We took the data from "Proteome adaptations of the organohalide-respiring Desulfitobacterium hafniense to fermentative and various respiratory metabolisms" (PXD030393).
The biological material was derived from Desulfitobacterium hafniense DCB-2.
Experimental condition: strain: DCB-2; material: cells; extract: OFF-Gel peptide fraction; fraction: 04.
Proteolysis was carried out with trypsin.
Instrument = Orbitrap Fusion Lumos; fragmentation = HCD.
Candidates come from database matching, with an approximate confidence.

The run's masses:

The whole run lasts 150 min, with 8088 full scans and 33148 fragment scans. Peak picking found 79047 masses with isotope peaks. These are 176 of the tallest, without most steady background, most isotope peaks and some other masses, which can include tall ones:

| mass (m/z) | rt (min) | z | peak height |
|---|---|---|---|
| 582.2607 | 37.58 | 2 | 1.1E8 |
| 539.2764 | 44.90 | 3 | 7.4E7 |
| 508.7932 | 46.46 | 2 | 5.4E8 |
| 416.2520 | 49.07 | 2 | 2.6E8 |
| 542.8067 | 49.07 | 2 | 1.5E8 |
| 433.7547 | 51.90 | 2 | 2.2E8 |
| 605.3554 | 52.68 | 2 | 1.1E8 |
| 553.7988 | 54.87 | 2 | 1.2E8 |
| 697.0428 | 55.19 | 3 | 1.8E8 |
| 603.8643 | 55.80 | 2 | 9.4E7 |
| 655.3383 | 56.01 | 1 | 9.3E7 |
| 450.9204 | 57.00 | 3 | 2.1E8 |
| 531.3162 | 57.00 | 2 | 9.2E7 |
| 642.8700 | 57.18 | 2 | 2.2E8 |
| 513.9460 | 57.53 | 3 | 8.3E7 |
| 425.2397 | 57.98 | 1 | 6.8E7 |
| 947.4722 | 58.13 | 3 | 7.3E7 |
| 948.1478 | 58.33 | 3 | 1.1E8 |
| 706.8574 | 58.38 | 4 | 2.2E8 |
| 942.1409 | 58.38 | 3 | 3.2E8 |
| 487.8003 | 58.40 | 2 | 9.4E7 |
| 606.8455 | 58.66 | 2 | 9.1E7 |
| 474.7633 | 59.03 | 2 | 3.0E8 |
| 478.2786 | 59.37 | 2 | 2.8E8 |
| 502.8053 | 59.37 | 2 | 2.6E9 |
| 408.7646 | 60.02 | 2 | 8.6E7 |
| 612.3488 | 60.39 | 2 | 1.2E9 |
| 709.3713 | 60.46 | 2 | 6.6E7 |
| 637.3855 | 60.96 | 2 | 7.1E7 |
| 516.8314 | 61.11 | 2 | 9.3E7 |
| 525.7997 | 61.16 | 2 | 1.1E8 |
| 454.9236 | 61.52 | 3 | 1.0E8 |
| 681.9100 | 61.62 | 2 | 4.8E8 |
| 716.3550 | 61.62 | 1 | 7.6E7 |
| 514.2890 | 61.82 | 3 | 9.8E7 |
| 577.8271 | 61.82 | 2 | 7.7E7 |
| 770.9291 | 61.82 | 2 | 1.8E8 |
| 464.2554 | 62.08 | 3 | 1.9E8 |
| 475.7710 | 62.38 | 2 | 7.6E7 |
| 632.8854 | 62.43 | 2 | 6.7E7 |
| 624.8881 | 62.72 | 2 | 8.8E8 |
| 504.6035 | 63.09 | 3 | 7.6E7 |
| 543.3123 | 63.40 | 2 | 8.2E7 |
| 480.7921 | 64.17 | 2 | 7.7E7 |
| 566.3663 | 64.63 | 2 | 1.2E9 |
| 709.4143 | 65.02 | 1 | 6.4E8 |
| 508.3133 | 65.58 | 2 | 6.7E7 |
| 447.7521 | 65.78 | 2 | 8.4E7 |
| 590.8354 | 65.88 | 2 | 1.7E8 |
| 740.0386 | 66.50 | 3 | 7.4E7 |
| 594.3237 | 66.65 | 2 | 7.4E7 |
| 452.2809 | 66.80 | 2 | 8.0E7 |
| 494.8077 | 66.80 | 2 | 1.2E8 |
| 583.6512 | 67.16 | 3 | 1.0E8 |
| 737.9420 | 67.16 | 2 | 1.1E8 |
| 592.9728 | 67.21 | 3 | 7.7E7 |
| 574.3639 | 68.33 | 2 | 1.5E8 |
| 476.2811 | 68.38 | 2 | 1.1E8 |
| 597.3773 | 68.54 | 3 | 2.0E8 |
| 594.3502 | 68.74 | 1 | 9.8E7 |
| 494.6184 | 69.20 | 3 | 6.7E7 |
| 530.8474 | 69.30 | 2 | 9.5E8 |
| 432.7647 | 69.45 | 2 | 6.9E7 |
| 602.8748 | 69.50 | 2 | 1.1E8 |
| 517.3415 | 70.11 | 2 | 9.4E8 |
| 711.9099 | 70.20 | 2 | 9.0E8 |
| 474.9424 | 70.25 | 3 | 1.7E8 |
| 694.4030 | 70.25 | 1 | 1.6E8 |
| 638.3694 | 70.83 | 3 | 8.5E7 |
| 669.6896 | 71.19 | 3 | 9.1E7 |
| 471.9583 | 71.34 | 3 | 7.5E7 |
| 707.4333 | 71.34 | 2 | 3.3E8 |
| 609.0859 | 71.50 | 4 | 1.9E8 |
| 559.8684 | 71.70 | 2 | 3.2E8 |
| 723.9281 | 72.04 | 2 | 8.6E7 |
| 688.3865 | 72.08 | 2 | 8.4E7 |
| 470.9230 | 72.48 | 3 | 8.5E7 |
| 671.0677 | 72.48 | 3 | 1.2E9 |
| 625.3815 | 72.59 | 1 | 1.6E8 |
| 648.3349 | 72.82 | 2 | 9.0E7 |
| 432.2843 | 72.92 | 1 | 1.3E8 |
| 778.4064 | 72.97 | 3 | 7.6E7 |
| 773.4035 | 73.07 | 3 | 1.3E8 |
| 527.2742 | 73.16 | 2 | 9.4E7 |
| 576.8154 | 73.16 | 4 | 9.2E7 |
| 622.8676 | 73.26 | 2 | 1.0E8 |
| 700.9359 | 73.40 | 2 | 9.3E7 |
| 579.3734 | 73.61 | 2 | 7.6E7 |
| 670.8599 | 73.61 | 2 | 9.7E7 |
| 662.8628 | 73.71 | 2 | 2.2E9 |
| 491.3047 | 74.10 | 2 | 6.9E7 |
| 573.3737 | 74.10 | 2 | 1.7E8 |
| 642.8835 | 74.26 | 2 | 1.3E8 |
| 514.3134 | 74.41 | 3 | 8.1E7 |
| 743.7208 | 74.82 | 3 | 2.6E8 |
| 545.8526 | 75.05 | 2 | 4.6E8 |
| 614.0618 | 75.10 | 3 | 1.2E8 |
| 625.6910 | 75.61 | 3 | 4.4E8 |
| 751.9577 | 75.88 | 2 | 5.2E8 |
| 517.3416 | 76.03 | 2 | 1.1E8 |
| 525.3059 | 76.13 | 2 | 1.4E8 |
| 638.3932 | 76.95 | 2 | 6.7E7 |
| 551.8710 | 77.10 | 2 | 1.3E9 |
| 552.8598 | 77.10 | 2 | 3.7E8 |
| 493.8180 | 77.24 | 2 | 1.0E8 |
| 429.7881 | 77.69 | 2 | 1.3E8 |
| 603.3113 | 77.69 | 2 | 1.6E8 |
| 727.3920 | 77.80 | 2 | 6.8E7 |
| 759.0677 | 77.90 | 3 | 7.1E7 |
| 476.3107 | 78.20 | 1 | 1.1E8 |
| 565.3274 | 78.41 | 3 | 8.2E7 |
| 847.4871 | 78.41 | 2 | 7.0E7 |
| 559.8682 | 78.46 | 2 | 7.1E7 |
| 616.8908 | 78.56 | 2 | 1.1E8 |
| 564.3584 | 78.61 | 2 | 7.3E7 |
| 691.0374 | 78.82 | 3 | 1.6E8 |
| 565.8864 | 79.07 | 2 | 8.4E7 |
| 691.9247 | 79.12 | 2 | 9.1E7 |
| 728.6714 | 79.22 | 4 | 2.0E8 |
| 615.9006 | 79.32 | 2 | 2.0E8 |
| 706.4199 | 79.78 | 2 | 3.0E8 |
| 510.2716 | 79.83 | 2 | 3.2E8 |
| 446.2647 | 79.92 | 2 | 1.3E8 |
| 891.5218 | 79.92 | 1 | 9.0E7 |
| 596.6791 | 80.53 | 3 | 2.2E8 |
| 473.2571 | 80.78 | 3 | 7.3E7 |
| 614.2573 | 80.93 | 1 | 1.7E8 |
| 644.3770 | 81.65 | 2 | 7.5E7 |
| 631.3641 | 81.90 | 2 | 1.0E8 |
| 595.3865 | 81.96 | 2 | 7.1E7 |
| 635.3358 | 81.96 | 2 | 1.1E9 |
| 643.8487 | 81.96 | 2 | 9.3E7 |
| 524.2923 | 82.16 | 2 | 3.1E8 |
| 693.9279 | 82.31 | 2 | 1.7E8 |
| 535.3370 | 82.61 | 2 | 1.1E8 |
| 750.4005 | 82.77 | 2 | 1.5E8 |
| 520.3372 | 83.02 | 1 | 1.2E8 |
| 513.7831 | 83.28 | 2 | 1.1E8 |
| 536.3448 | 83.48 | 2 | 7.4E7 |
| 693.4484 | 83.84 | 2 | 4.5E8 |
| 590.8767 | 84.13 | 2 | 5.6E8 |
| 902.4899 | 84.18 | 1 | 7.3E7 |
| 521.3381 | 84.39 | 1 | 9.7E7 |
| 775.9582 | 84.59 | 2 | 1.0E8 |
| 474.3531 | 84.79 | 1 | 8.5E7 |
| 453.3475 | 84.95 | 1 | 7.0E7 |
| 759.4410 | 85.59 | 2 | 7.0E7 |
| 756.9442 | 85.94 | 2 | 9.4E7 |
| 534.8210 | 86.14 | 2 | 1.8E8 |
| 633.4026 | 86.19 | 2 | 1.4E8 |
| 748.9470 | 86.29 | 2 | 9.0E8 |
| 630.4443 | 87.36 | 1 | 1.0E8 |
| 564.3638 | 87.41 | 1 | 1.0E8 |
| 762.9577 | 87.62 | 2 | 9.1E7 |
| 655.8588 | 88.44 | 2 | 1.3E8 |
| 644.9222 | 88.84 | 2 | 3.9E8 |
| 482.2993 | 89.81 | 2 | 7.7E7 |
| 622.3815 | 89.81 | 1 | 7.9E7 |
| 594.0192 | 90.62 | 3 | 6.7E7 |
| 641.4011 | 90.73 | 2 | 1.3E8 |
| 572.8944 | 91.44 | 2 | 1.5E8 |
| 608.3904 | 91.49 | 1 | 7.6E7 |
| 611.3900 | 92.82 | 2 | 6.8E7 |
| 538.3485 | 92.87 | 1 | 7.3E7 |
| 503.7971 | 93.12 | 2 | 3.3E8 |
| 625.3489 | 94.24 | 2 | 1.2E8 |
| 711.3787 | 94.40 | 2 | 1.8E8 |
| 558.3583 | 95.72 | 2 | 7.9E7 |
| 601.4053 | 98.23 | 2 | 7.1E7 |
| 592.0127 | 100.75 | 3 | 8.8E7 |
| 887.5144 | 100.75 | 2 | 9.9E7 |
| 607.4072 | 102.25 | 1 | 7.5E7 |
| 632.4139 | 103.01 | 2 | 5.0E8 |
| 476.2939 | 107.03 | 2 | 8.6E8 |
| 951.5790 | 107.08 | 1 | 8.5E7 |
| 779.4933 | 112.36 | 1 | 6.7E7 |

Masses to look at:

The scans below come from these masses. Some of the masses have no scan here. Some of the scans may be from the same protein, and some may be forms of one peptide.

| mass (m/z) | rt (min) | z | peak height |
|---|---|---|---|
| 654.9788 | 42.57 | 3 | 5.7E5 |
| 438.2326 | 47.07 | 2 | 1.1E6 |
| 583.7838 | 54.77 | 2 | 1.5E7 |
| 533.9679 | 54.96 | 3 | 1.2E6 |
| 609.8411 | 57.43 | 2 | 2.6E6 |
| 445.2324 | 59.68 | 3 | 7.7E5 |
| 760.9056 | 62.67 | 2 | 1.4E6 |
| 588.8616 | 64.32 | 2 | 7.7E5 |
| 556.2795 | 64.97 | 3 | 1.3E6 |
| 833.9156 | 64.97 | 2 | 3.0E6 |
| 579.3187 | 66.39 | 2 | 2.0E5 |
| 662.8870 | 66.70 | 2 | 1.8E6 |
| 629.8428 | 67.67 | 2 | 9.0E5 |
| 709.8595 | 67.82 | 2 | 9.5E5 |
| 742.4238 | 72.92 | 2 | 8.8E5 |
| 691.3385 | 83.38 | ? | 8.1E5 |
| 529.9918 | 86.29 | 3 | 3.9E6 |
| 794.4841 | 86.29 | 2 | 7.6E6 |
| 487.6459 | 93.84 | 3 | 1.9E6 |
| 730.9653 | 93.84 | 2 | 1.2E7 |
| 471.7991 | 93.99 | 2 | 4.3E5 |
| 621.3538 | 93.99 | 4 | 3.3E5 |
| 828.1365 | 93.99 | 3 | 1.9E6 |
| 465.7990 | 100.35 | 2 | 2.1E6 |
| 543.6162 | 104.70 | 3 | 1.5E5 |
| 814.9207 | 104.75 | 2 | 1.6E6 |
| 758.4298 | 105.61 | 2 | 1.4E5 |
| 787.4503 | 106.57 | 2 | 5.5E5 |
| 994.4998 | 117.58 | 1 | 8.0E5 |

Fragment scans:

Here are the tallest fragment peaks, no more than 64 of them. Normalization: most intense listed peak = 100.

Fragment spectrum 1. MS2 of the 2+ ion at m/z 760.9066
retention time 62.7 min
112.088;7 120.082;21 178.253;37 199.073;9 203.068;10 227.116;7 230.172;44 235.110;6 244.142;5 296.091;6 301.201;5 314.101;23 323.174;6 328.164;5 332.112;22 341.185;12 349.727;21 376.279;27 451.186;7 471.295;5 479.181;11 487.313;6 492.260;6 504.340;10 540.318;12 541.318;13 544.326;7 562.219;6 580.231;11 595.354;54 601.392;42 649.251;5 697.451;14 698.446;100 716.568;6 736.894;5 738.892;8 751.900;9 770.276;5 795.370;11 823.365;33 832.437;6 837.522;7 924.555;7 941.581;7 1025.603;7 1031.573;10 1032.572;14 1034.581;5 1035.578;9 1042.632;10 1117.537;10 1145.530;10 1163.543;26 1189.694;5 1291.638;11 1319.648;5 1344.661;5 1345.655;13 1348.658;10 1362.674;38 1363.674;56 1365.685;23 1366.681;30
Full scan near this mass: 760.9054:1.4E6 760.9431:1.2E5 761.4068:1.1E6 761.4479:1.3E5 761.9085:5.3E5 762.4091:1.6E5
Proposed sequence: [Acetyl]-SSDFTSRPPQK[TMT6plex], probability 99%
Fragment assignments: 376.279 (y1) | 504.340 (y2) | 601.392 (y3) | 698.446 (y4) | 941.581 (y6) | 471.295 (y6++) | 1042.632 (y7) | 1189.694 (y8) | 595.354 (y8++) | 332.112 (b3) | 479.181 (b4) | 580.231 (b5) | 823.365 (b7) | 1145.530 (b10) | 487.313 (y2-NH3) | 837.522 (y5-NH3) | 924.555 (y6-NH3) | 1025.603 (y7-NH3) | 199.073 (b2-H2O) | 314.101 (b3-H2O) | 562.219 (b5-H2O) | 649.251 (b6-H2O) | 451.186 (a4) | 795.370 (a7) | 1117.537 (a10) | 751.900 (prec-H2O++) | 203.068 (SD internal) | 244.142 (SR internal) | 323.174 (PPQ internal) | 492.260 (FTSR internal) | 112.088 (imm(R-NH3)) | 120.082 (imm(F)) | 230.172 (tag ion)

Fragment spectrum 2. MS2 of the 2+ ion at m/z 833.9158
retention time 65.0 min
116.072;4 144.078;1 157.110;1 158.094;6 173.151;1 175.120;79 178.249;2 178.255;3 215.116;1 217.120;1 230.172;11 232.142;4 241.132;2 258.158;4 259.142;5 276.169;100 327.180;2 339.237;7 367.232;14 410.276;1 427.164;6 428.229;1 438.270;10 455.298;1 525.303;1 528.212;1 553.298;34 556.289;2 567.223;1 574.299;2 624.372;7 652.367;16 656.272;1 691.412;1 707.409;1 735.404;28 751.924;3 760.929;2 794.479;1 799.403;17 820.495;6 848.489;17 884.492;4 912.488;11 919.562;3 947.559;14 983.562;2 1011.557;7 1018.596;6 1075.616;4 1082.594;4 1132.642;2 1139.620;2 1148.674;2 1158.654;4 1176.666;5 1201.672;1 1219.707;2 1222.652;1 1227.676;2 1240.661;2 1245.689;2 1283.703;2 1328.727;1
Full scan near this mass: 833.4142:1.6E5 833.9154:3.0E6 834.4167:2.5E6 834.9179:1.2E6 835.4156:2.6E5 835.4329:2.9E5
Proposed sequence: [TMT6plex]-HADVM[Oxidation]IVAGTC[Trioxidation]TR, probability 90%
Fragment assignments: 175.120 (y1) | 276.169 (y2) | 427.164 (y3) | 528.212 (y4) | 656.272 (y6) | 367.232 (b1) | 438.270 (b2) | 553.298 (b3) | 652.367 (b4) | 799.403 (b5) | 912.488 (b6) | 1011.557 (b7) | 1082.594 (b8) | 1139.620 (b9) | 1240.661 (b10) | 157.110 (y1-H2O) | 158.094 (y1-NH3) | 258.158 (y2-H2O) | 259.142 (y2-NH3) | 567.223 (y5-H2O) | 735.404 (b5-CH4SO) | 848.489 (b6-CH4SO) | 947.559 (b7-CH4SO) | 1018.596 (b8-CH4SO) | 1075.616 (b9-CH4SO) | 1176.666 (b10-CH4SO) | 1222.652 (b10-H2O) | 339.237 (a1) | 410.276 (a2) | 525.303 (a3) | 624.372 (a4) | 884.492 (a6) | 983.562 (a7) | 230.172 (tag ion)

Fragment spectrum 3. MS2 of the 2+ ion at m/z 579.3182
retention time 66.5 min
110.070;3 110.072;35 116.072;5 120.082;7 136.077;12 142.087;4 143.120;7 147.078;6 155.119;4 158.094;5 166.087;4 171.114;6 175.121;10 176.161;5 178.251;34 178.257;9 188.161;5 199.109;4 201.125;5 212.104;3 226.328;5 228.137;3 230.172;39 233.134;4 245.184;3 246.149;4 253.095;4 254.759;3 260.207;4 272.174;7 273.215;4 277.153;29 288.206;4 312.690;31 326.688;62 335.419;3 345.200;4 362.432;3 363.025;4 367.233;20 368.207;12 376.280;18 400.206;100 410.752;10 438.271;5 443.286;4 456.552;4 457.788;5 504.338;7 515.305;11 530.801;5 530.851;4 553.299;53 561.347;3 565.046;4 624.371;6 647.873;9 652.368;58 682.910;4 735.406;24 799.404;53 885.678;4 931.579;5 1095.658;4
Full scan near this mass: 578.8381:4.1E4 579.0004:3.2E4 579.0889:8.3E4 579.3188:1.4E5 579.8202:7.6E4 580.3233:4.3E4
Against scan 2, this peptide measures about 509.20 Da lighter. Recurring here: scan 2's b1, b2, b3, b4 and b5. Shifted by that mass: that scan's y6 to 147.078 (y2 here).
Proposed sequence: [TMT6plex]-HADVM[Oxidation]IVAG, probability 99%
Fragment assignments: 147.078 (y2) | 246.149 (y3) | 367.233 (b1) | 438.271 (b2) | 553.299 (b3) | 652.368 (b4) | 326.688 (b4++) | 799.404 (b5) | 400.206 (b5++) | 228.137 (y3-H2O) | 735.406 (b5-CH4SO) | 624.371 (a4) | 143.120 (VA-CO internal) | 171.114 (VA internal) | 110.072 (imm(H)) | 230.172 (tag ion)

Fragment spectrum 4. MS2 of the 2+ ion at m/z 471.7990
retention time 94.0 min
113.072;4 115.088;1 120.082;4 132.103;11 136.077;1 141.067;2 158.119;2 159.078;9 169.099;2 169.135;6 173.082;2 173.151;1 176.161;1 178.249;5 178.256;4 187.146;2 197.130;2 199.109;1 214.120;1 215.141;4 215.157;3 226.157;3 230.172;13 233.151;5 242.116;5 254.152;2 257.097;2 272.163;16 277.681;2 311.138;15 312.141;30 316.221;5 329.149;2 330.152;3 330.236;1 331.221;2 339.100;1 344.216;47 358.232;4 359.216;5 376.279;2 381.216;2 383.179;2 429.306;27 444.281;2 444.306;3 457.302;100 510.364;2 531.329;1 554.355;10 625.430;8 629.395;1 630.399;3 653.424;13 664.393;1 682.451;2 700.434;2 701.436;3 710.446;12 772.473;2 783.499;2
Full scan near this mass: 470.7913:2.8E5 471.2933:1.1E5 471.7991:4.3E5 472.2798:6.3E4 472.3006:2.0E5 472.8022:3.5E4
Proposed sequence: [TMT6plex]-NIPVGTL, probability 98%
Fragment assignments: 132.103 (y1) | 233.151 (y2) | 344.216 (b1) | 457.302 (b2) | 554.355 (b3) | 653.424 (b4) | 710.446 (b5) | 215.141 (y2-H2O) | 272.163 (y3-H2O) | 316.221 (a1) | 429.306 (a2) | 625.430 (a4) | 682.451 (a5) | 141.067 (GT-H2O internal) | 159.078 (GT internal) | 169.135 (PV-CO internal) | 197.130 (PV internal) | 254.152 (PVG internal) | 230.172 (tag ion)

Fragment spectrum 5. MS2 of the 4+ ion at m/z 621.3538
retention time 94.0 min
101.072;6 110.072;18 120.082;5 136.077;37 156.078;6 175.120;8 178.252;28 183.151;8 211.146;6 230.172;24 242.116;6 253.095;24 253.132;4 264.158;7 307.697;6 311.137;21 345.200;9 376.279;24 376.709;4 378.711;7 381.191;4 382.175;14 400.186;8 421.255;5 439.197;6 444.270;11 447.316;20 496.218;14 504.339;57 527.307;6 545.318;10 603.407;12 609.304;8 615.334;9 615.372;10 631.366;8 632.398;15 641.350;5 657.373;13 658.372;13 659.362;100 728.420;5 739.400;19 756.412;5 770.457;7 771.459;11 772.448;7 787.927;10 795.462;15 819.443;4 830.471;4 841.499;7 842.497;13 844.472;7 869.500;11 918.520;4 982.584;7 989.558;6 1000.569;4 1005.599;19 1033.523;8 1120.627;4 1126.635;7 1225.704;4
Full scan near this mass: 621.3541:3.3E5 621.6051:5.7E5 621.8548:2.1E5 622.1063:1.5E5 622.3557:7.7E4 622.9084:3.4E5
Proposed sequence: [TMT6plex]-DVTNPLLGSVHDPIYQGAK[TMT6plex], probability 99%
Fragment assignments: 376.279 (y1) | 447.316 (y2) | 504.339 (y3) | 632.398 (y4) | 795.462 (y5) | 1005.599 (y7) | 1120.627 (y8) | 345.200 (b1) | 444.270 (b2) | 545.318 (b3) | 659.362 (b4) | 756.412 (b5) | 869.500 (b6) | 982.584 (b7) | 1126.635 (b9) | 1225.704 (b10) | 739.400 (b12++) | 787.927 (b13++) | 844.472 (b14++) | 615.372 (y4-NH3) | 527.307 (b3-H2O) | 641.350 (b4-H2O) | 631.366 (a4) | 728.420 (a5) | 841.499 (a6) | 183.151 (PL-CO internal) | 211.146 (PL internal) | 253.095 (HD internal) | 381.191 (GSVH internal) | 439.197 (SVHD internal) | 101.072 (imm(Q)) | 110.072 (imm(H)) | 136.077 (imm(Y)) | 230.172 (tag ion)

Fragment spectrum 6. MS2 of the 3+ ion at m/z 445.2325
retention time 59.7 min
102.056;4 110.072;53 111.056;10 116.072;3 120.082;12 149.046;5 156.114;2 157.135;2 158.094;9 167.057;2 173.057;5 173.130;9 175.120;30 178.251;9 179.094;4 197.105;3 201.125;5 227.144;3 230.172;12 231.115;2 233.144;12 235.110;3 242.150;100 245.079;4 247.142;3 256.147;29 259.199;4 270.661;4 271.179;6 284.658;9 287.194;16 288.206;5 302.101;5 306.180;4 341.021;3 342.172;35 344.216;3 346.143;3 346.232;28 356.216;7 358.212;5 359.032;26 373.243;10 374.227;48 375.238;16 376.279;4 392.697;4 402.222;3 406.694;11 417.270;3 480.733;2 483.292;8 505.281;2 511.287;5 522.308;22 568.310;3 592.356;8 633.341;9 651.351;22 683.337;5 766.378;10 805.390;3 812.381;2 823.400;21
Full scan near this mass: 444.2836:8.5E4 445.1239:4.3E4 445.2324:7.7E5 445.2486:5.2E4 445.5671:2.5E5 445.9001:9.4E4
Proposed sequence: [TMT6plex]-GSHGDEFSLR, probability 99%
Fragment assignments: 175.120 (y1) | 288.206 (y2) | 375.238 (y3) | 522.308 (y4) | 651.351 (y5) | 766.378 (y6) | 823.400 (y7) | 480.733 (y8++) | 287.194 (b1) | 374.227 (b2) | 511.287 (b3) | 256.147 (b3++) | 568.310 (b4) | 284.658 (b4++) | 683.337 (b5) | 342.172 (b5++) | 812.381 (b6) | 406.694 (b6++) | 158.094 (y1-NH3) | 271.179 (y2-NH3) | 358.212 (y3-NH3) | 505.281 (y4-NH3) | 633.341 (y5-H2O) | 805.390 (y7-H2O) | 356.216 (b2-H2O) | 247.142 (b3-H2O++) | 259.199 (a1) | 346.232 (a2) | 483.292 (a3) | 173.057 (GD internal) | 173.130 (SL-CO internal) | 201.125 (SL internal) | 235.110 (FS internal) | 245.079 (DE internal) | 302.101 (GDE internal) | 102.056 (imm(E)) | 110.072 (imm(H)) | 120.082 (imm(F)) | 230.172 (tag ion)

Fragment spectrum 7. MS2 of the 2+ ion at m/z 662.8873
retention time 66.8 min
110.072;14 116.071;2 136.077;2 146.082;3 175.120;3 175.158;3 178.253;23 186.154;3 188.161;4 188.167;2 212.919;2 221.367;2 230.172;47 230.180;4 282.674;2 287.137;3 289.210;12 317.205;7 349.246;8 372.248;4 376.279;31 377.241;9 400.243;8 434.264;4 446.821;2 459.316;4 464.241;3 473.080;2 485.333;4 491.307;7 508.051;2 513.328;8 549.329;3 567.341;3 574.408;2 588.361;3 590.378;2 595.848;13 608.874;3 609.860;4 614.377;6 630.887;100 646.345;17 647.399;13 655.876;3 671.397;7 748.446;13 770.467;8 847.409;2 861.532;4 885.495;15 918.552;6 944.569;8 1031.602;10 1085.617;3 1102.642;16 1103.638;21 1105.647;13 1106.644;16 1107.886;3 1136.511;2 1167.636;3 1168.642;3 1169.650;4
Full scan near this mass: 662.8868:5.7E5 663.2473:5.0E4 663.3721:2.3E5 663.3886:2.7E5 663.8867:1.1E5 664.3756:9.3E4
Proposed sequence: [TMT6plex]-SM[Oxidation]LTGVDK[TMT6plex], probability 99%
Fragment assignments: 376.279 (y1) | 491.307 (y2) | 590.378 (y3) | 647.399 (y4) | 748.446 (y5) | 861.532 (y6) | 317.205 (b1) | 464.241 (b2) | 944.569 (y7-CH4SO) | 400.243 (b2-CH4SO) | 513.328 (b3-CH4SO) | 614.377 (b4-CH4SO) | 671.397 (b5-CH4SO) | 770.467 (b6-CH4SO) | 885.495 (b7-CH4SO) | 289.210 (a1) | 549.329 (a3) | 630.887 (prec-CH4SO++) | 230.172 (tag ion)

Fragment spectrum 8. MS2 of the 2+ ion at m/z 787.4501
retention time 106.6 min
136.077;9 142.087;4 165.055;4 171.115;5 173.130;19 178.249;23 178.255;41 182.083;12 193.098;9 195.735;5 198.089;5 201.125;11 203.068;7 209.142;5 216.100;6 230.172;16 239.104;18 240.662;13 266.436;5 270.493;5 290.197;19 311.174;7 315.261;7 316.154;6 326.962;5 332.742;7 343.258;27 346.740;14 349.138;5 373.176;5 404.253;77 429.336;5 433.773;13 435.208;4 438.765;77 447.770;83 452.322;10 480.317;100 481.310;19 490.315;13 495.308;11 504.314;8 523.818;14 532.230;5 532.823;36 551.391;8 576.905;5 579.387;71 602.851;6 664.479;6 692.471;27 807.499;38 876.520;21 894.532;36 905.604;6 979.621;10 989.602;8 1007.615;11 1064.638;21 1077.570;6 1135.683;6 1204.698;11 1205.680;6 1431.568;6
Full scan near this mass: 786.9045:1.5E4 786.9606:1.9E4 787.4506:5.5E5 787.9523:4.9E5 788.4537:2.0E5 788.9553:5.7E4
Proposed sequence: [TMT6plex]-IHVIDSLGASLGY, probability 99%
Fragment assignments: 182.083 (y1) | 239.104 (y2) | 343.258 (b1) | 480.317 (b2) | 579.387 (b3) | 692.471 (b4) | 807.499 (b5) | 894.532 (b6) | 447.770 (b6++) | 1007.615 (b7) | 504.314 (b7++) | 1064.638 (b8) | 532.823 (b8++) | 1135.683 (b9) | 876.520 (b6-H2O) | 438.765 (b6-H2O++) | 989.602 (b7-H2O) | 495.308 (b7-H2O++) | 523.818 (b8-H2O++) | 1204.698 (b10-H2O) | 602.851 (b10-H2O++) | 315.261 (a1) | 452.322 (a2) | 551.391 (a3) | 664.479 (a4) | 979.621 (a7) | 171.115 (LG internal) | 173.130 (SL-CO internal) | 198.089 (GAS-H2O internal) | 201.125 (SL internal) | 203.068 (DS internal) | 216.100 (GAS internal) | 316.154 (IDS internal) | 373.176 (DSLG internal) | 136.077 (imm(Y)) | 230.172 (tag ion)

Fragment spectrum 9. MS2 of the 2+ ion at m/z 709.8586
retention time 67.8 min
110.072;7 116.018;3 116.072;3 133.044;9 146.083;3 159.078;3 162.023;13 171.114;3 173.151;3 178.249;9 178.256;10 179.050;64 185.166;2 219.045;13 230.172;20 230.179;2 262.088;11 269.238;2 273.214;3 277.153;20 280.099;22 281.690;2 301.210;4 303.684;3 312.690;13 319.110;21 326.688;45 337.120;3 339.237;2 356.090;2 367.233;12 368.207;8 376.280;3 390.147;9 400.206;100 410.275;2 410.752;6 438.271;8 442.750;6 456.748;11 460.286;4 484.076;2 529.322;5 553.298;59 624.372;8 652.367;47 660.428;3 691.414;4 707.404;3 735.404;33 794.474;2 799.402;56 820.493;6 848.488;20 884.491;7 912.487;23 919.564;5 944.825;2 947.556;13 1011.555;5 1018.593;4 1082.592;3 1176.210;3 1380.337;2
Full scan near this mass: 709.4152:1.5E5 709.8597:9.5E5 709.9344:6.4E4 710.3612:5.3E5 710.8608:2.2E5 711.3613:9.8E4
Relative to scan 3, this peptide measures about 261.08 Da heavier. The peaks in common include scan 3's b1, b2, b3, b4, b5 and b5++.
Proposed sequence: [TMT6plex]-HADVM[Oxidation]IVAGTC[Carbamidomethyl], probability 99%
Fragment assignments: 179.050 (y1) | 280.099 (y2) | 337.120 (y3) | 367.233 (b1) | 438.271 (b2) | 553.298 (b3) | 652.367 (b4) | 799.402 (b5) | 400.206 (b5++) | 912.487 (b6) | 456.748 (b6++) | 1011.555 (b7) | 1082.592 (b8) | 262.088 (y2-H2O) | 319.110 (y3-H2O) | 390.147 (y4-H2O) | 735.404 (b5-CH4SO) | 848.488 (b6-CH4SO) | 947.556 (b7-CH4SO) | 1018.593 (b8-CH4SO) | 339.237 (a1) | 410.275 (a2) | 624.372 (a4) | 884.491 (a6) | 159.078 (GT internal) | 171.114 (VA internal) | 110.072 (imm(H)) | 133.044 (imm(C(cam))) | 230.172 (tag ion)

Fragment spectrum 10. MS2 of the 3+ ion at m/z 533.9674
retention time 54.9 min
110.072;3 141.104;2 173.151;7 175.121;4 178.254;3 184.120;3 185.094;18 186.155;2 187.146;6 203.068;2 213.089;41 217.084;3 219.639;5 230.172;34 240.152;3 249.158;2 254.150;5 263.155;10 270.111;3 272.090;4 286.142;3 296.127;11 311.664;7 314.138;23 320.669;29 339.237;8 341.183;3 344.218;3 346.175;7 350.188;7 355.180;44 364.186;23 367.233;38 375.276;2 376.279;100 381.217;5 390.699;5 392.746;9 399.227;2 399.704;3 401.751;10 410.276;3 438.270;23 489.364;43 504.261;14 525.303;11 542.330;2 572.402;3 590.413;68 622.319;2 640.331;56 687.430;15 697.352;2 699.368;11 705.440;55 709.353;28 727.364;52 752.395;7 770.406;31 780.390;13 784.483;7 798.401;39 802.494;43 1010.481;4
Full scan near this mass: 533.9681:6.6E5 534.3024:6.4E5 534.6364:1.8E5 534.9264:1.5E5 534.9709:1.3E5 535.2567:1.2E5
Proposed sequence: [TMT6plex]-HASDSAPDTIK[TMT6plex], probability 99%
Fragment assignments: 376.279 (y1) | 489.364 (y2) | 590.413 (y3) | 705.440 (y4) | 802.494 (y5) | 401.751 (y5++) | 367.233 (b1) | 184.120 (b1++) | 438.270 (b2) | 219.639 (b2++) | 525.303 (b3) | 263.155 (b3++) | 640.331 (b4) | 320.669 (b4++) | 727.364 (b5) | 364.186 (b5++) | 798.401 (b6) | 399.704 (b6++) | 1010.481 (b8) | 572.402 (y3-H2O) | 687.430 (y4-H2O) | 344.218 (y4-H2O++) | 784.483 (y5-H2O) | 392.746 (y5-H2O++) | 254.150 (b3-H2O++) | 622.319 (b4-H2O) | 311.664 (b4-H2O++) | 709.353 (b5-H2O) | 355.180 (b5-H2O++) | 780.390 (b6-H2O) | 390.699 (b6-H2O++) | 339.237 (a1) | 410.276 (a2) | 699.368 (a5) | 770.406 (a6) | 185.094 (PD-CO internal) | 203.068 (SD internal) | 213.089 (PD internal) | 217.084 (DT internal) | 296.127 (PDT-H2O internal) | 314.138 (PDT internal) | 110.072 (imm(H)) | 230.172 (tag ion)

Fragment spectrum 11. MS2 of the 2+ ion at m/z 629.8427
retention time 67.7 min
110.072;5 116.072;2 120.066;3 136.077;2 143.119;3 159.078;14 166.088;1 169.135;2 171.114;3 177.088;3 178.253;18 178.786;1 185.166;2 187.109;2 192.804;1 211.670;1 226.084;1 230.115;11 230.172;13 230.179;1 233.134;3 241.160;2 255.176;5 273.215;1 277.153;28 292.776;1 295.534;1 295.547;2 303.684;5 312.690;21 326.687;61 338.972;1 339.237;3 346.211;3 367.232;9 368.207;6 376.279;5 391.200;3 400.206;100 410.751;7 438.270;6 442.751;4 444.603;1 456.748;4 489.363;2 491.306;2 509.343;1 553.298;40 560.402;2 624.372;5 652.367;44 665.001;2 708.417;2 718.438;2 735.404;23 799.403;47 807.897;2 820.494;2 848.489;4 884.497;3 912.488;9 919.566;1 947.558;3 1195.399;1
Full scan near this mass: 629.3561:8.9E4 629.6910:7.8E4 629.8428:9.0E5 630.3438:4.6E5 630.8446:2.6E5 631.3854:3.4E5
Against scan 3, this peptide measures about 101.05 Da heavier. The peaks in common include that scan's b1, b2, b3, b4, b5 and b5++.
Proposed sequence: [TMT6plex]-HADVM[Oxidation]IVAGT, probability 99%
Fragment assignments: 120.066 (y1) | 177.088 (y2) | 367.232 (b1) | 438.270 (b2) | 553.298 (b3) | 652.367 (b4) | 799.403 (b5) | 400.206 (b5++) | 912.488 (b6) | 456.748 (b6++) | 159.078 (y2-H2O) | 230.115 (y3-H2O) | 735.404 (b5-CH4SO) | 391.200 (b5-H2O++) | 848.489 (b6-CH4SO) | 947.558 (b7-CH4SO) | 339.237 (a1) | 624.372 (a4) | 884.497 (a6) | 143.119 (VA-CO internal) | 171.114 (VA internal) | 110.072 (imm(H)) | 230.172 (tag ion)

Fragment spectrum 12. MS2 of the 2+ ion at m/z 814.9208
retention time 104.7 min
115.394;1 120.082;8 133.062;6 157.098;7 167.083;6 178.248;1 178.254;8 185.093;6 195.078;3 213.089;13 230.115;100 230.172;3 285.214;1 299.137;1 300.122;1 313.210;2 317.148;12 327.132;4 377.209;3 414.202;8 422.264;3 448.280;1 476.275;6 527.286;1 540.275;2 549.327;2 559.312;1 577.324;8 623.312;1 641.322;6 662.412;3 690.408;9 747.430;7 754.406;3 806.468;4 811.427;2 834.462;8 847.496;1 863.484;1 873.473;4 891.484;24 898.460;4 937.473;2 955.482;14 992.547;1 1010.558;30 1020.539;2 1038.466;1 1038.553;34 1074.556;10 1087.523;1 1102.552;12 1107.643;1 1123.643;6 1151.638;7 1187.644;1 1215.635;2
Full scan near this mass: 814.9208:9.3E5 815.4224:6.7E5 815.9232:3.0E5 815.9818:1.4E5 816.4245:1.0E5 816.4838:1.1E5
Proposed sequence: [TMT6plex]-M[Oxidation]YTLGSGFIPSPN, probability 99%
Fragment assignments: 133.062 (y1) | 230.115 (y2) | 317.148 (y3) | 414.202 (y4) | 527.286 (y5) | 377.209 (b1) | 540.275 (b2) | 641.322 (b3) | 754.406 (b4) | 811.427 (b5) | 898.460 (b6) | 955.482 (b7) | 1102.552 (b8) | 1215.635 (b9) | 213.089 (y2-NH3) | 299.137 (y3-H2O) | 300.122 (y3-NH3) | 476.275 (b2-CH4SO) | 577.324 (b3-CH4SO) | 623.312 (b3-H2O) | 690.408 (b4-CH4SO) | 747.430 (b5-CH4SO) | 834.462 (b6-CH4SO) | 891.484 (b7-CH4SO) | 937.473 (b7-H2O) | 1038.553 (b8-CH4SO) | 1151.638 (b9-CH4SO) | 1074.556 (a8) | 1187.644 (a9) | 157.098 (PS-CO internal) | 167.083 (PS-H2O internal) | 185.093 (PS internal) | 120.082 (imm(F)) | 230.172 (tag ion)

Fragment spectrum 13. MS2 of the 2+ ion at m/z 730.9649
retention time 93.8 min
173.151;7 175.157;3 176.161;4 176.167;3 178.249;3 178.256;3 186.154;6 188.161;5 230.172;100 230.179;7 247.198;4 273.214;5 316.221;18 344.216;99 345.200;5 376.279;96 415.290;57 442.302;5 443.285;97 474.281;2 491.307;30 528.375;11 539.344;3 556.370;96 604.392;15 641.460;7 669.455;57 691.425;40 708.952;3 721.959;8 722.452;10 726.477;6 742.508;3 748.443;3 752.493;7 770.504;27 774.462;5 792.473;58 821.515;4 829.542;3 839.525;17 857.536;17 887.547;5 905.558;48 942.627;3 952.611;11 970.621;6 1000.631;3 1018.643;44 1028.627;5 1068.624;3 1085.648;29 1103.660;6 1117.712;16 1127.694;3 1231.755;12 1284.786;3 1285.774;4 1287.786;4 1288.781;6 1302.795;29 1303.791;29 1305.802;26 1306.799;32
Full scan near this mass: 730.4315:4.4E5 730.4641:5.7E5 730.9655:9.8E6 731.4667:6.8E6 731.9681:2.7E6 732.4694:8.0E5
Proposed sequence: [TMT6plex]-NVLLTSIDK[TMT6plex], probability 99%
Fragment assignments: 376.279 (y1) | 491.307 (y2) | 604.392 (y3) | 691.425 (y4) | 792.473 (y5) | 905.558 (y6) | 1018.643 (y7) | 1117.712 (y8) | 344.216 (b1) | 443.285 (b2) | 556.370 (b3) | 669.455 (b4) | 770.504 (b5) | 857.536 (b6) | 970.621 (b7) | 1085.648 (b8) | 474.281 (y2-NH3) | 774.462 (y5-H2O) | 887.547 (y6-H2O) | 1000.631 (y7-H2O) | 539.344 (b3-NH3) | 752.493 (b5-H2O) | 839.525 (b6-H2O) | 952.611 (b7-H2O) | 1068.624 (b8-NH3) | 316.221 (a1) | 415.290 (a2) | 528.375 (a3) | 641.460 (a4) | 742.508 (a5) | 829.542 (a6) | 942.627 (a7) | 721.959 (prec-H2O++) | 722.452 (prec-NH3++) | 230.172 (tag ion)

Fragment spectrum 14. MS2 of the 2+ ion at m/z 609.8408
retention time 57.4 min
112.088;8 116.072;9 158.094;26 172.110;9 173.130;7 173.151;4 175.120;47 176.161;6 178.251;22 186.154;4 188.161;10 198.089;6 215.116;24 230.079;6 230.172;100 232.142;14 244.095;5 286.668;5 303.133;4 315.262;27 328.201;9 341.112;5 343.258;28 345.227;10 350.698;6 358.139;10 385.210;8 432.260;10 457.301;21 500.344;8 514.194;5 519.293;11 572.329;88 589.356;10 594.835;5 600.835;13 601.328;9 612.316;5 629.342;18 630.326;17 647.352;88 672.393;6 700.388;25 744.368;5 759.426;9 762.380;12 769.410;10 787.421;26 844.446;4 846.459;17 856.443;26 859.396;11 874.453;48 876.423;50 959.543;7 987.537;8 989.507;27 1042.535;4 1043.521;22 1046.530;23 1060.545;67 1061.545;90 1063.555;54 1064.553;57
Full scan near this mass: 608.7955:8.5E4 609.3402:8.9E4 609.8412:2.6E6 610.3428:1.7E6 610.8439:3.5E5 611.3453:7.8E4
Proposed sequence: [TMT6plex]-INDQSSIGR, probability 99%
Fragment assignments: 175.120 (y1) | 232.142 (y2) | 345.227 (y3) | 432.260 (y4) | 519.293 (y5) | 647.352 (y6) | 762.380 (y7) | 876.423 (y8) | 343.258 (b1) | 457.301 (b2) | 572.329 (b3) | 700.388 (b4) | 787.421 (b5) | 874.453 (b6) | 987.537 (b7) | 158.094 (y1-NH3) | 215.116 (y2-NH3) | 328.201 (y3-NH3) | 629.342 (y6-H2O) | 630.326 (y6-NH3) | 744.368 (y7-H2O) | 859.396 (y8-NH3) | 769.410 (b5-H2O) | 856.443 (b6-H2O) | 315.262 (a1) | 672.393 (a4) | 759.426 (a5) | 846.459 (a6) | 959.543 (a7) | 600.835 (prec-H2O++) | 601.328 (prec-NH3++) | 230.079 (ND internal) | 244.095 (DQ internal) | 303.133 (QSS internal) | 358.139 (NDQ internal) | 112.088 (imm(R-NH3)) | 230.172 (tag ion)

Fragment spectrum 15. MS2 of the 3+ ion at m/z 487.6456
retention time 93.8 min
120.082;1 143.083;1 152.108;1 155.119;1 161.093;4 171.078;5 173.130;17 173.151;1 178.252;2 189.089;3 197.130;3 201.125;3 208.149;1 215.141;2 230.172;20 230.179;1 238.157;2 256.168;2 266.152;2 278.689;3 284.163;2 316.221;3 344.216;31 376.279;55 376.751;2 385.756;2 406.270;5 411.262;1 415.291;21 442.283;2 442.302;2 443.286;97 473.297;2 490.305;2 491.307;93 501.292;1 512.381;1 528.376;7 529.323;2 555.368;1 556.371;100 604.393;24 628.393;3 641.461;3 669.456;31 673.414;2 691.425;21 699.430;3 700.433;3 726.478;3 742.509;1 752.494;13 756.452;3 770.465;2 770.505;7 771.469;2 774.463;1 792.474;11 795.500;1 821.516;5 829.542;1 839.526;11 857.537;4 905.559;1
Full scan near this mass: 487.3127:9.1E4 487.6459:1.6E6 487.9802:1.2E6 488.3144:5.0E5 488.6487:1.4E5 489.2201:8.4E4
Same neutral mass as scan 13, at another charge and at about the same time. Shared peaks include that scan's b5, b6, y1, y2, y3, y4, y5 and y6.
Proposed sequence: [TMT6plex]-NVLLTSIDK[TMT6plex], probability 99%
Fragment assignments: 376.279 (y1) | 491.307 (y2) | 604.393 (y3) | 691.425 (y4) | 792.474 (y5) | 905.559 (y6) | 344.216 (b1) | 443.286 (b2) | 556.371 (b3) | 669.456 (b4) | 770.505 (b5) | 857.537 (b6) | 473.297 (y2-H2O) | 673.414 (y4-H2O) | 774.463 (y5-H2O) | 752.494 (b5-H2O) | 839.526 (b6-H2O) | 316.221 (a1) | 415.291 (a2) | 528.376 (a3) | 641.461 (a4) | 742.509 (a5) | 829.542 (a6) | 161.093 (TS-CO internal) | 171.078 (TS-H2O internal) | 173.130 (SI-CO internal) | 189.089 (TS internal) | 197.130 (LT-H2O internal) | 201.125 (SI internal) | 215.141 (LT internal) | 230.172 (tag ion)

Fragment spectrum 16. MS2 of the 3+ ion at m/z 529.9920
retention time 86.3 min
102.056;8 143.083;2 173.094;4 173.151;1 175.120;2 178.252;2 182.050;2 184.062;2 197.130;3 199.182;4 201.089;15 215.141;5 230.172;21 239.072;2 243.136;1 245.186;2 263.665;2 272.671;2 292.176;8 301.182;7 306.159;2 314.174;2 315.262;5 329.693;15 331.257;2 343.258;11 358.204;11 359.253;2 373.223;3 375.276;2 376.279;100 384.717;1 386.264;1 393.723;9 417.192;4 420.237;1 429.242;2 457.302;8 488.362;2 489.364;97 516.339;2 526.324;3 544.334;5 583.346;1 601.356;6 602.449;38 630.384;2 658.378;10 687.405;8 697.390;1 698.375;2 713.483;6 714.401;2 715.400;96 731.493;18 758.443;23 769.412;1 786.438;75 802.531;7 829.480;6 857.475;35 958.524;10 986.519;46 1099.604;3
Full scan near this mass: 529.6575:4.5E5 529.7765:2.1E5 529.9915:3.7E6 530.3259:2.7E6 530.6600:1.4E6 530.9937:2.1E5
Proposed sequence: [TMT6plex]-INSGGGAAELLK[TMT6plex], probability 99%
Fragment assignments: 376.279 (y1) | 489.364 (y2) | 245.186 (y2++) | 602.449 (y3) | 731.493 (y4) | 802.531 (y5) | 343.258 (b1) | 457.302 (b2) | 544.334 (b3) | 601.356 (b4) | 658.378 (b5) | 715.400 (b6) | 786.438 (b7) | 857.475 (b8) | 986.519 (b9) | 1099.604 (b10) | 359.253 (y1-NH3) | 713.483 (y4-H2O) | 526.324 (b3-H2O) | 583.346 (b4-H2O) | 697.390 (b6-H2O) | 698.375 (b6-NH3) | 769.412 (b7-NH3) | 315.262 (a1) | 516.339 (a3) | 630.384 (a5) | 687.405 (a6) | 758.443 (a7) | 829.480 (a8) | 958.524 (a9) | 143.083 (AA internal) | 173.094 (AE-CO internal) | 201.089 (AE internal) | 215.141 (EL-CO internal) | 243.136 (EL internal) | 314.174 (AEL internal) | 102.056 (imm(E)) | 230.172 (tag ion)

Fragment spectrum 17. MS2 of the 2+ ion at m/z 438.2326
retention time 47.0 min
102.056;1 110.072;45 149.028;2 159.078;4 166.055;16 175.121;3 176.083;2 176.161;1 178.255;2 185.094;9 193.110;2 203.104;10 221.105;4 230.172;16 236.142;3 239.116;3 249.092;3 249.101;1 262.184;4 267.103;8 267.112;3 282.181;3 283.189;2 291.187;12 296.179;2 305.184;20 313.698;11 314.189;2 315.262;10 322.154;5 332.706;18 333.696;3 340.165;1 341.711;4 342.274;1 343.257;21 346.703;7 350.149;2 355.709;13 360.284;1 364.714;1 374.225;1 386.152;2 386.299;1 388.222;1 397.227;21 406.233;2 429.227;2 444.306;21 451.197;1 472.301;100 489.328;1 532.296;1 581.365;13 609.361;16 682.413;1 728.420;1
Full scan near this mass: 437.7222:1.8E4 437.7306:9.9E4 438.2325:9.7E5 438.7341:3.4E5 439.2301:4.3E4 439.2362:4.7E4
Proposed sequence: none found

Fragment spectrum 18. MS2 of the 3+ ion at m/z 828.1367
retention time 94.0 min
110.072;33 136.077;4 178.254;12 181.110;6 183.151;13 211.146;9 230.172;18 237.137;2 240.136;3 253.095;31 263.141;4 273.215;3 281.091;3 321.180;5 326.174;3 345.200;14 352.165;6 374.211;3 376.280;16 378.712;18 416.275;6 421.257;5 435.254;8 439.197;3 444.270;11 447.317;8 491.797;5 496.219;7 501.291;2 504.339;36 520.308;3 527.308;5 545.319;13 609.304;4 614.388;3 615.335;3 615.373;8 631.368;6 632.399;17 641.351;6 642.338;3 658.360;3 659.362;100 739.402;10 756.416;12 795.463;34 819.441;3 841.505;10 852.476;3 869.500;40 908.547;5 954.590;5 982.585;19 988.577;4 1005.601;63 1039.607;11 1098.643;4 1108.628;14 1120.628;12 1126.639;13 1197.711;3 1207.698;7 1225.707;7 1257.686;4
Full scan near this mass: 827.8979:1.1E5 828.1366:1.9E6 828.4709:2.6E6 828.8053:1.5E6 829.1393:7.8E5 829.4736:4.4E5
The same neutral mass as scan 5, at another charge and at about the same time. Recurring here: that scan's b12++, y1, y2, y3, y4, y5, y7 and y8.
Proposed sequence: [TMT6plex]-DVTNPLLGSVHDPIYQGAK[TMT6plex], probability 99%
Fragment assignments: 376.280 (y1) | 447.317 (y2) | 504.339 (y3) | 632.399 (y4) | 795.463 (y5) | 908.547 (y6) | 1005.601 (y7) | 1120.628 (y8) | 1257.686 (y9) | 345.200 (b1) | 444.270 (b2) | 545.319 (b3) | 659.362 (b4) | 756.416 (b5) | 869.500 (b6) | 982.585 (b7) | 1039.607 (b8) | 1126.639 (b9) | 1225.707 (b10) | 739.402 (b12++) | 614.388 (y4-H2O) | 615.373 (y4-NH3) | 988.577 (y7-NH3) | 527.308 (b3-H2O) | 641.351 (b4-H2O) | 642.338 (b4-NH3) | 852.476 (b6-NH3) | 1108.628 (b9-H2O) | 1207.698 (b10-H2O) | 416.275 (a2) | 631.368 (a4) | 841.505 (a6) | 954.590 (a7) | 1098.643 (a9) | 1197.711 (a10) | 183.151 (PL-CO internal) | 211.146 (PL internal) | 237.137 (VH internal) | 253.095 (HD internal) | 326.174 (DPI internal) | 352.165 (VHD internal) | 374.211 (PIY internal) | 439.197 (SVHD internal) | 110.072 (imm(H)) | 136.077 (imm(Y)) | 230.172 (tag ion)

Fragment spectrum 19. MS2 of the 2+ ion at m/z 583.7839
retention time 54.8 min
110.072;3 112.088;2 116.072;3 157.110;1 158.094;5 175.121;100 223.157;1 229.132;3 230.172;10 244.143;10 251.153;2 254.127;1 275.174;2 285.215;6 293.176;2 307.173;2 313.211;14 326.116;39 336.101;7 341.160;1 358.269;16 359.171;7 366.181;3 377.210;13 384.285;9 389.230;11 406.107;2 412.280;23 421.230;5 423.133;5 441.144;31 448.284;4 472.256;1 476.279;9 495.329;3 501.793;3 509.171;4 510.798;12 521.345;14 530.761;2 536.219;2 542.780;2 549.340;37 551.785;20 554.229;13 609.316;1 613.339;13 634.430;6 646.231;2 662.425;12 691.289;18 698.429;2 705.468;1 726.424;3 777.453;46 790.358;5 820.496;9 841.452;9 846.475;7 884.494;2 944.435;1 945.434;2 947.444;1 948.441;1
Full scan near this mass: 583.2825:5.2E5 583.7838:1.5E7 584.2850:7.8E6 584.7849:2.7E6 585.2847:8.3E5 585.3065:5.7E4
Proposed sequence: [TMT6plex]-M[Oxidation]VHIDC[Trioxidation]R, probability 90%
Fragment assignments: 175.121 (y1) | 326.116 (y2) | 441.144 (y3) | 554.229 (y4) | 691.289 (y5) | 790.358 (y6) | 377.210 (b1) | 476.279 (b2) | 613.339 (b3) | 726.424 (b4) | 841.452 (b5) | 421.230 (b5++) | 157.110 (y1-H2O) | 158.094 (y1-NH3) | 423.133 (y3-H2O) | 536.219 (y4-H2O) | 412.280 (b2-CH4SO) | 549.340 (b3-CH4SO) | 662.425 (b4-CH4SO) | 777.453 (b5-CH4SO) | 448.284 (a2) | 698.429 (a4) | 551.785 (prec-CH4SO++) | 223.157 (HI-CO internal) | 251.153 (HI internal) | 366.181 (HID internal) | 110.072 (imm(H)) | 112.088 (imm(R-NH3)) | 230.172 (tag ion)

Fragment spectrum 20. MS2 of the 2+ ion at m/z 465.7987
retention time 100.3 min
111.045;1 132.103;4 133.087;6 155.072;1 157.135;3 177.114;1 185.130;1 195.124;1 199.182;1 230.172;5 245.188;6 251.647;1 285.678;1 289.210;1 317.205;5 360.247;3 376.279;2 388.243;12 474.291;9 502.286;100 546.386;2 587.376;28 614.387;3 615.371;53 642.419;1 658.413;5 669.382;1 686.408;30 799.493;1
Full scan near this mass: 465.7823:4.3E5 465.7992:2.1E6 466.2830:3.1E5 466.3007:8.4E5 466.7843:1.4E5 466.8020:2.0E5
Proposed sequence: [TMT6plex]-SANIALL, probability 99%
Fragment assignments: 132.103 (y1) | 245.188 (y2) | 614.387 (y6) | 317.205 (b1) | 388.243 (b2) | 502.286 (b3) | 615.371 (b4) | 686.408 (b5) | 799.493 (b6) | 669.382 (b5-NH3) | 289.210 (a1) | 360.247 (a2) | 474.291 (a3) | 587.376 (a4) | 658.413 (a5) | 157.135 (IA-CO internal) | 185.130 (IA internal) | 230.172 (tag ion)

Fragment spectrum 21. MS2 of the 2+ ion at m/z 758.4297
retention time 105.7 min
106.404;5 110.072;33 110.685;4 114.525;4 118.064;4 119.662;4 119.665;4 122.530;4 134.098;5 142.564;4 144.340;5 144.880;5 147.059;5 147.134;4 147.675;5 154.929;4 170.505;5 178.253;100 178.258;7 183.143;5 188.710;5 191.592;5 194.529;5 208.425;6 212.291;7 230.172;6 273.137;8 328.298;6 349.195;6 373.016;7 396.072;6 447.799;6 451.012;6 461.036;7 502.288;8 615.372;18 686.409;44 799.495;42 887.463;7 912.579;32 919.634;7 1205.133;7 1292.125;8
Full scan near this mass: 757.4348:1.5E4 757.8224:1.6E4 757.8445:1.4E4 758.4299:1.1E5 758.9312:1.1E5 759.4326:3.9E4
Relative to scan 20, this peptide measures about 585.26 Da heavier. The peaks in common include scan 20's b3, b4, b5 and b6.
Proposed sequence: [TMT6plex]-SANIALLHYLDG, probability 55%
Fragment assignments: 502.288 (b3) | 615.372 (b4) | 686.409 (b5) | 799.495 (b6) | 912.579 (b7) | 110.072 (imm(H)) | 230.172 (tag ion)

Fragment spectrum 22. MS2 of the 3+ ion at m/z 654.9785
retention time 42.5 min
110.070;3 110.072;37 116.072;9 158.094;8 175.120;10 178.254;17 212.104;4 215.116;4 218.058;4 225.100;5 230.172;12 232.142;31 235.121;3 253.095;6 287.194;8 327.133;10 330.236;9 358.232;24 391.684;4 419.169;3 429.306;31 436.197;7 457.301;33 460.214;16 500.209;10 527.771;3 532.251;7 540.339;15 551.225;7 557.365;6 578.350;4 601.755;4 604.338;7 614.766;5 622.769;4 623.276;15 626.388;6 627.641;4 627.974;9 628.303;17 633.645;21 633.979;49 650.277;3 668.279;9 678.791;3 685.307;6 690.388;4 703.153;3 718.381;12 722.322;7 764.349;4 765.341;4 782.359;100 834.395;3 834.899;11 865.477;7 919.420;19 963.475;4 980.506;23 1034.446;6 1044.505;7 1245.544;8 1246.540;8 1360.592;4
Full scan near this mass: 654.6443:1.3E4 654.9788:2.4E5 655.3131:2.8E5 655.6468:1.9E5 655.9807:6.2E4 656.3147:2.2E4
Proposed sequence: [TMT6plex]-GAVM[Oxidation]NPNDHPH[Oxidation]GGGEGR, probability 75%
Fragment assignments: 175.120 (y1) | 232.142 (y2) | 532.251 (y6) | 685.307 (y7) | 782.359 (y8) | 391.684 (y8++) | 919.420 (y9) | 460.214 (y9++) | 1034.446 (y10) | 1245.544 (y12) | 623.276 (y12++) | 287.194 (b1) | 358.232 (b2) | 457.301 (b3) | 604.338 (b4) | 718.381 (b5) | 1044.505 (b8) | 158.094 (y1-NH3) | 215.116 (y2-NH3) | 668.279 (y7-NH3) | 764.349 (y8-H2O) | 614.766 (y12-NH3++) | 540.339 (b4-CH4SO) | 865.477 (b7-CH4SO) | 980.506 (b8-CH4SO) | 330.236 (a2) | 429.306 (a3) | 690.388 (a5) | 633.645 (prec-CH4SO+++) | 212.104 (NP internal) | 225.100 (DH-CO internal) | 235.121 (HP internal) | 253.095 (DH internal) | 327.133 (PND internal) | 551.225 (PH[Oxidation]GGGE internal) | 110.072 (imm(H)) | 230.172 (tag ion) | 1246.540 (y12 13C)

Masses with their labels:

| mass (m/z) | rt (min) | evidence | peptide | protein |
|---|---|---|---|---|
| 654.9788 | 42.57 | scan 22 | [TMT6plex]-GAVM[Oxidation]NPNDHPH[Oxidation]GGGEGR (uncertain) | rplB, if the peptide is right |
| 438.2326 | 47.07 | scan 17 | unassigned | - |
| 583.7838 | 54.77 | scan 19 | [TMT6plex]-M[Oxidation]VHIDC[Trioxidation]R | rplB |
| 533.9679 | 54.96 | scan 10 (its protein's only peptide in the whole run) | [TMT6plex]-HASDSAPDTIK[TMT6plex] | Polysaccharide deacetylase (B8FYW2) (rests on one peptide) |
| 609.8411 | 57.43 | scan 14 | [TMT6plex]-INDQSSIGR | Cobalt transport protein (B8FSB5) |
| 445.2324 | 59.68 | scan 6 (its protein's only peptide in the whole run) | [TMT6plex]-GSHGDEFSLR | Uncharacterized protein (B8G1S1) (rests on one peptide) |
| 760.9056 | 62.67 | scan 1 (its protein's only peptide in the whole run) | [Acetyl]-SSDFTSRPPQK[TMT6plex] | menA (rests on one peptide) |
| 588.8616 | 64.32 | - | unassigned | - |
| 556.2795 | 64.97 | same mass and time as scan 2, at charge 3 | [TMT6plex]-HADVM[Oxidation]IVAGTC[Trioxidation]TR | nuoB |
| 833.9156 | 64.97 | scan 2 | [TMT6plex]-HADVM[Oxidation]IVAGTC[Trioxidation]TR | nuoB |
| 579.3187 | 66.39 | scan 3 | [TMT6plex]-HADVM[Oxidation]IVAG | nuoB |
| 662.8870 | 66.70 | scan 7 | [TMT6plex]-SM[Oxidation]LTGVDK[TMT6plex] | nuoB |
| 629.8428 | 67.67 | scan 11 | [TMT6plex]-HADVM[Oxidation]IVAGT | nuoB |
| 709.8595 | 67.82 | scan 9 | [TMT6plex]-HADVM[Oxidation]IVAGTC[Carbamidomethyl] | nuoB |
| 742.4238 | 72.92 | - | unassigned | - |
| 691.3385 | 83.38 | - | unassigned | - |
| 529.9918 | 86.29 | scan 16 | [TMT6plex]-INSGGGAAELLK[TMT6plex] | L-lactate permease (B8G2Q9) |
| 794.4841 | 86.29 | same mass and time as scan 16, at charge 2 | [TMT6plex]-INSGGGAAELLK[TMT6plex] | L-lactate permease (B8G2Q9) |
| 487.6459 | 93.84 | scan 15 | [TMT6plex]-NVLLTSIDK[TMT6plex] | nuoB |
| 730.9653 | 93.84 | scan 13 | [TMT6plex]-NVLLTSIDK[TMT6plex] | nuoB |
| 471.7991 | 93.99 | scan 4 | [TMT6plex]-NIPVGTL | rplB |
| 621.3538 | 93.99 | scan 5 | [TMT6plex]-DVTNPLLGSVHDPIYQGAK[TMT6plex] | endopeptidase La (B8G0I8) |
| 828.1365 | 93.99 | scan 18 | [TMT6plex]-DVTNPLLGSVHDPIYQGAK[TMT6plex] | endopeptidase La (B8G0I8) |
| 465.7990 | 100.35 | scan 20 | [TMT6plex]-SANIALL | rplB |
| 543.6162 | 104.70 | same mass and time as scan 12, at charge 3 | [TMT6plex]-M[Oxidation]YTLGSGFIPSPN | tryptophan synthase (B8FX38) |
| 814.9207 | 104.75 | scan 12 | [TMT6plex]-M[Oxidation]YTLGSGFIPSPN | tryptophan synthase (B8FX38) |
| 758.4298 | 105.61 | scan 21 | [TMT6plex]-SANIALLHYLDG (uncertain) | rplB, if the peptide is right |
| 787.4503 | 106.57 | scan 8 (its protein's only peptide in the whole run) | [TMT6plex]-IHVIDSLGASLGY | DegV family protein (B8FWG0) (rests on one peptide) |
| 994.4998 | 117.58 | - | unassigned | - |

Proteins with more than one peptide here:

- Scans 2, 3, 7, 9, 11, 13 and 15: 6 peptides of NADH-quinone oxidoreductase subunit B (nuoB, B8FRK6). These scans cover residues 19-27, 75-87 and 124-131 of its 173 residues.
- Scans 4, 19 and 20: 3 peptides of Large ribosomal subunit protein uL2 (rplB, B8G1W9). These scans cover residues 88-94, 134-140 and 183-189 of its 276 residues. Scans 21 and 22 may belong here too.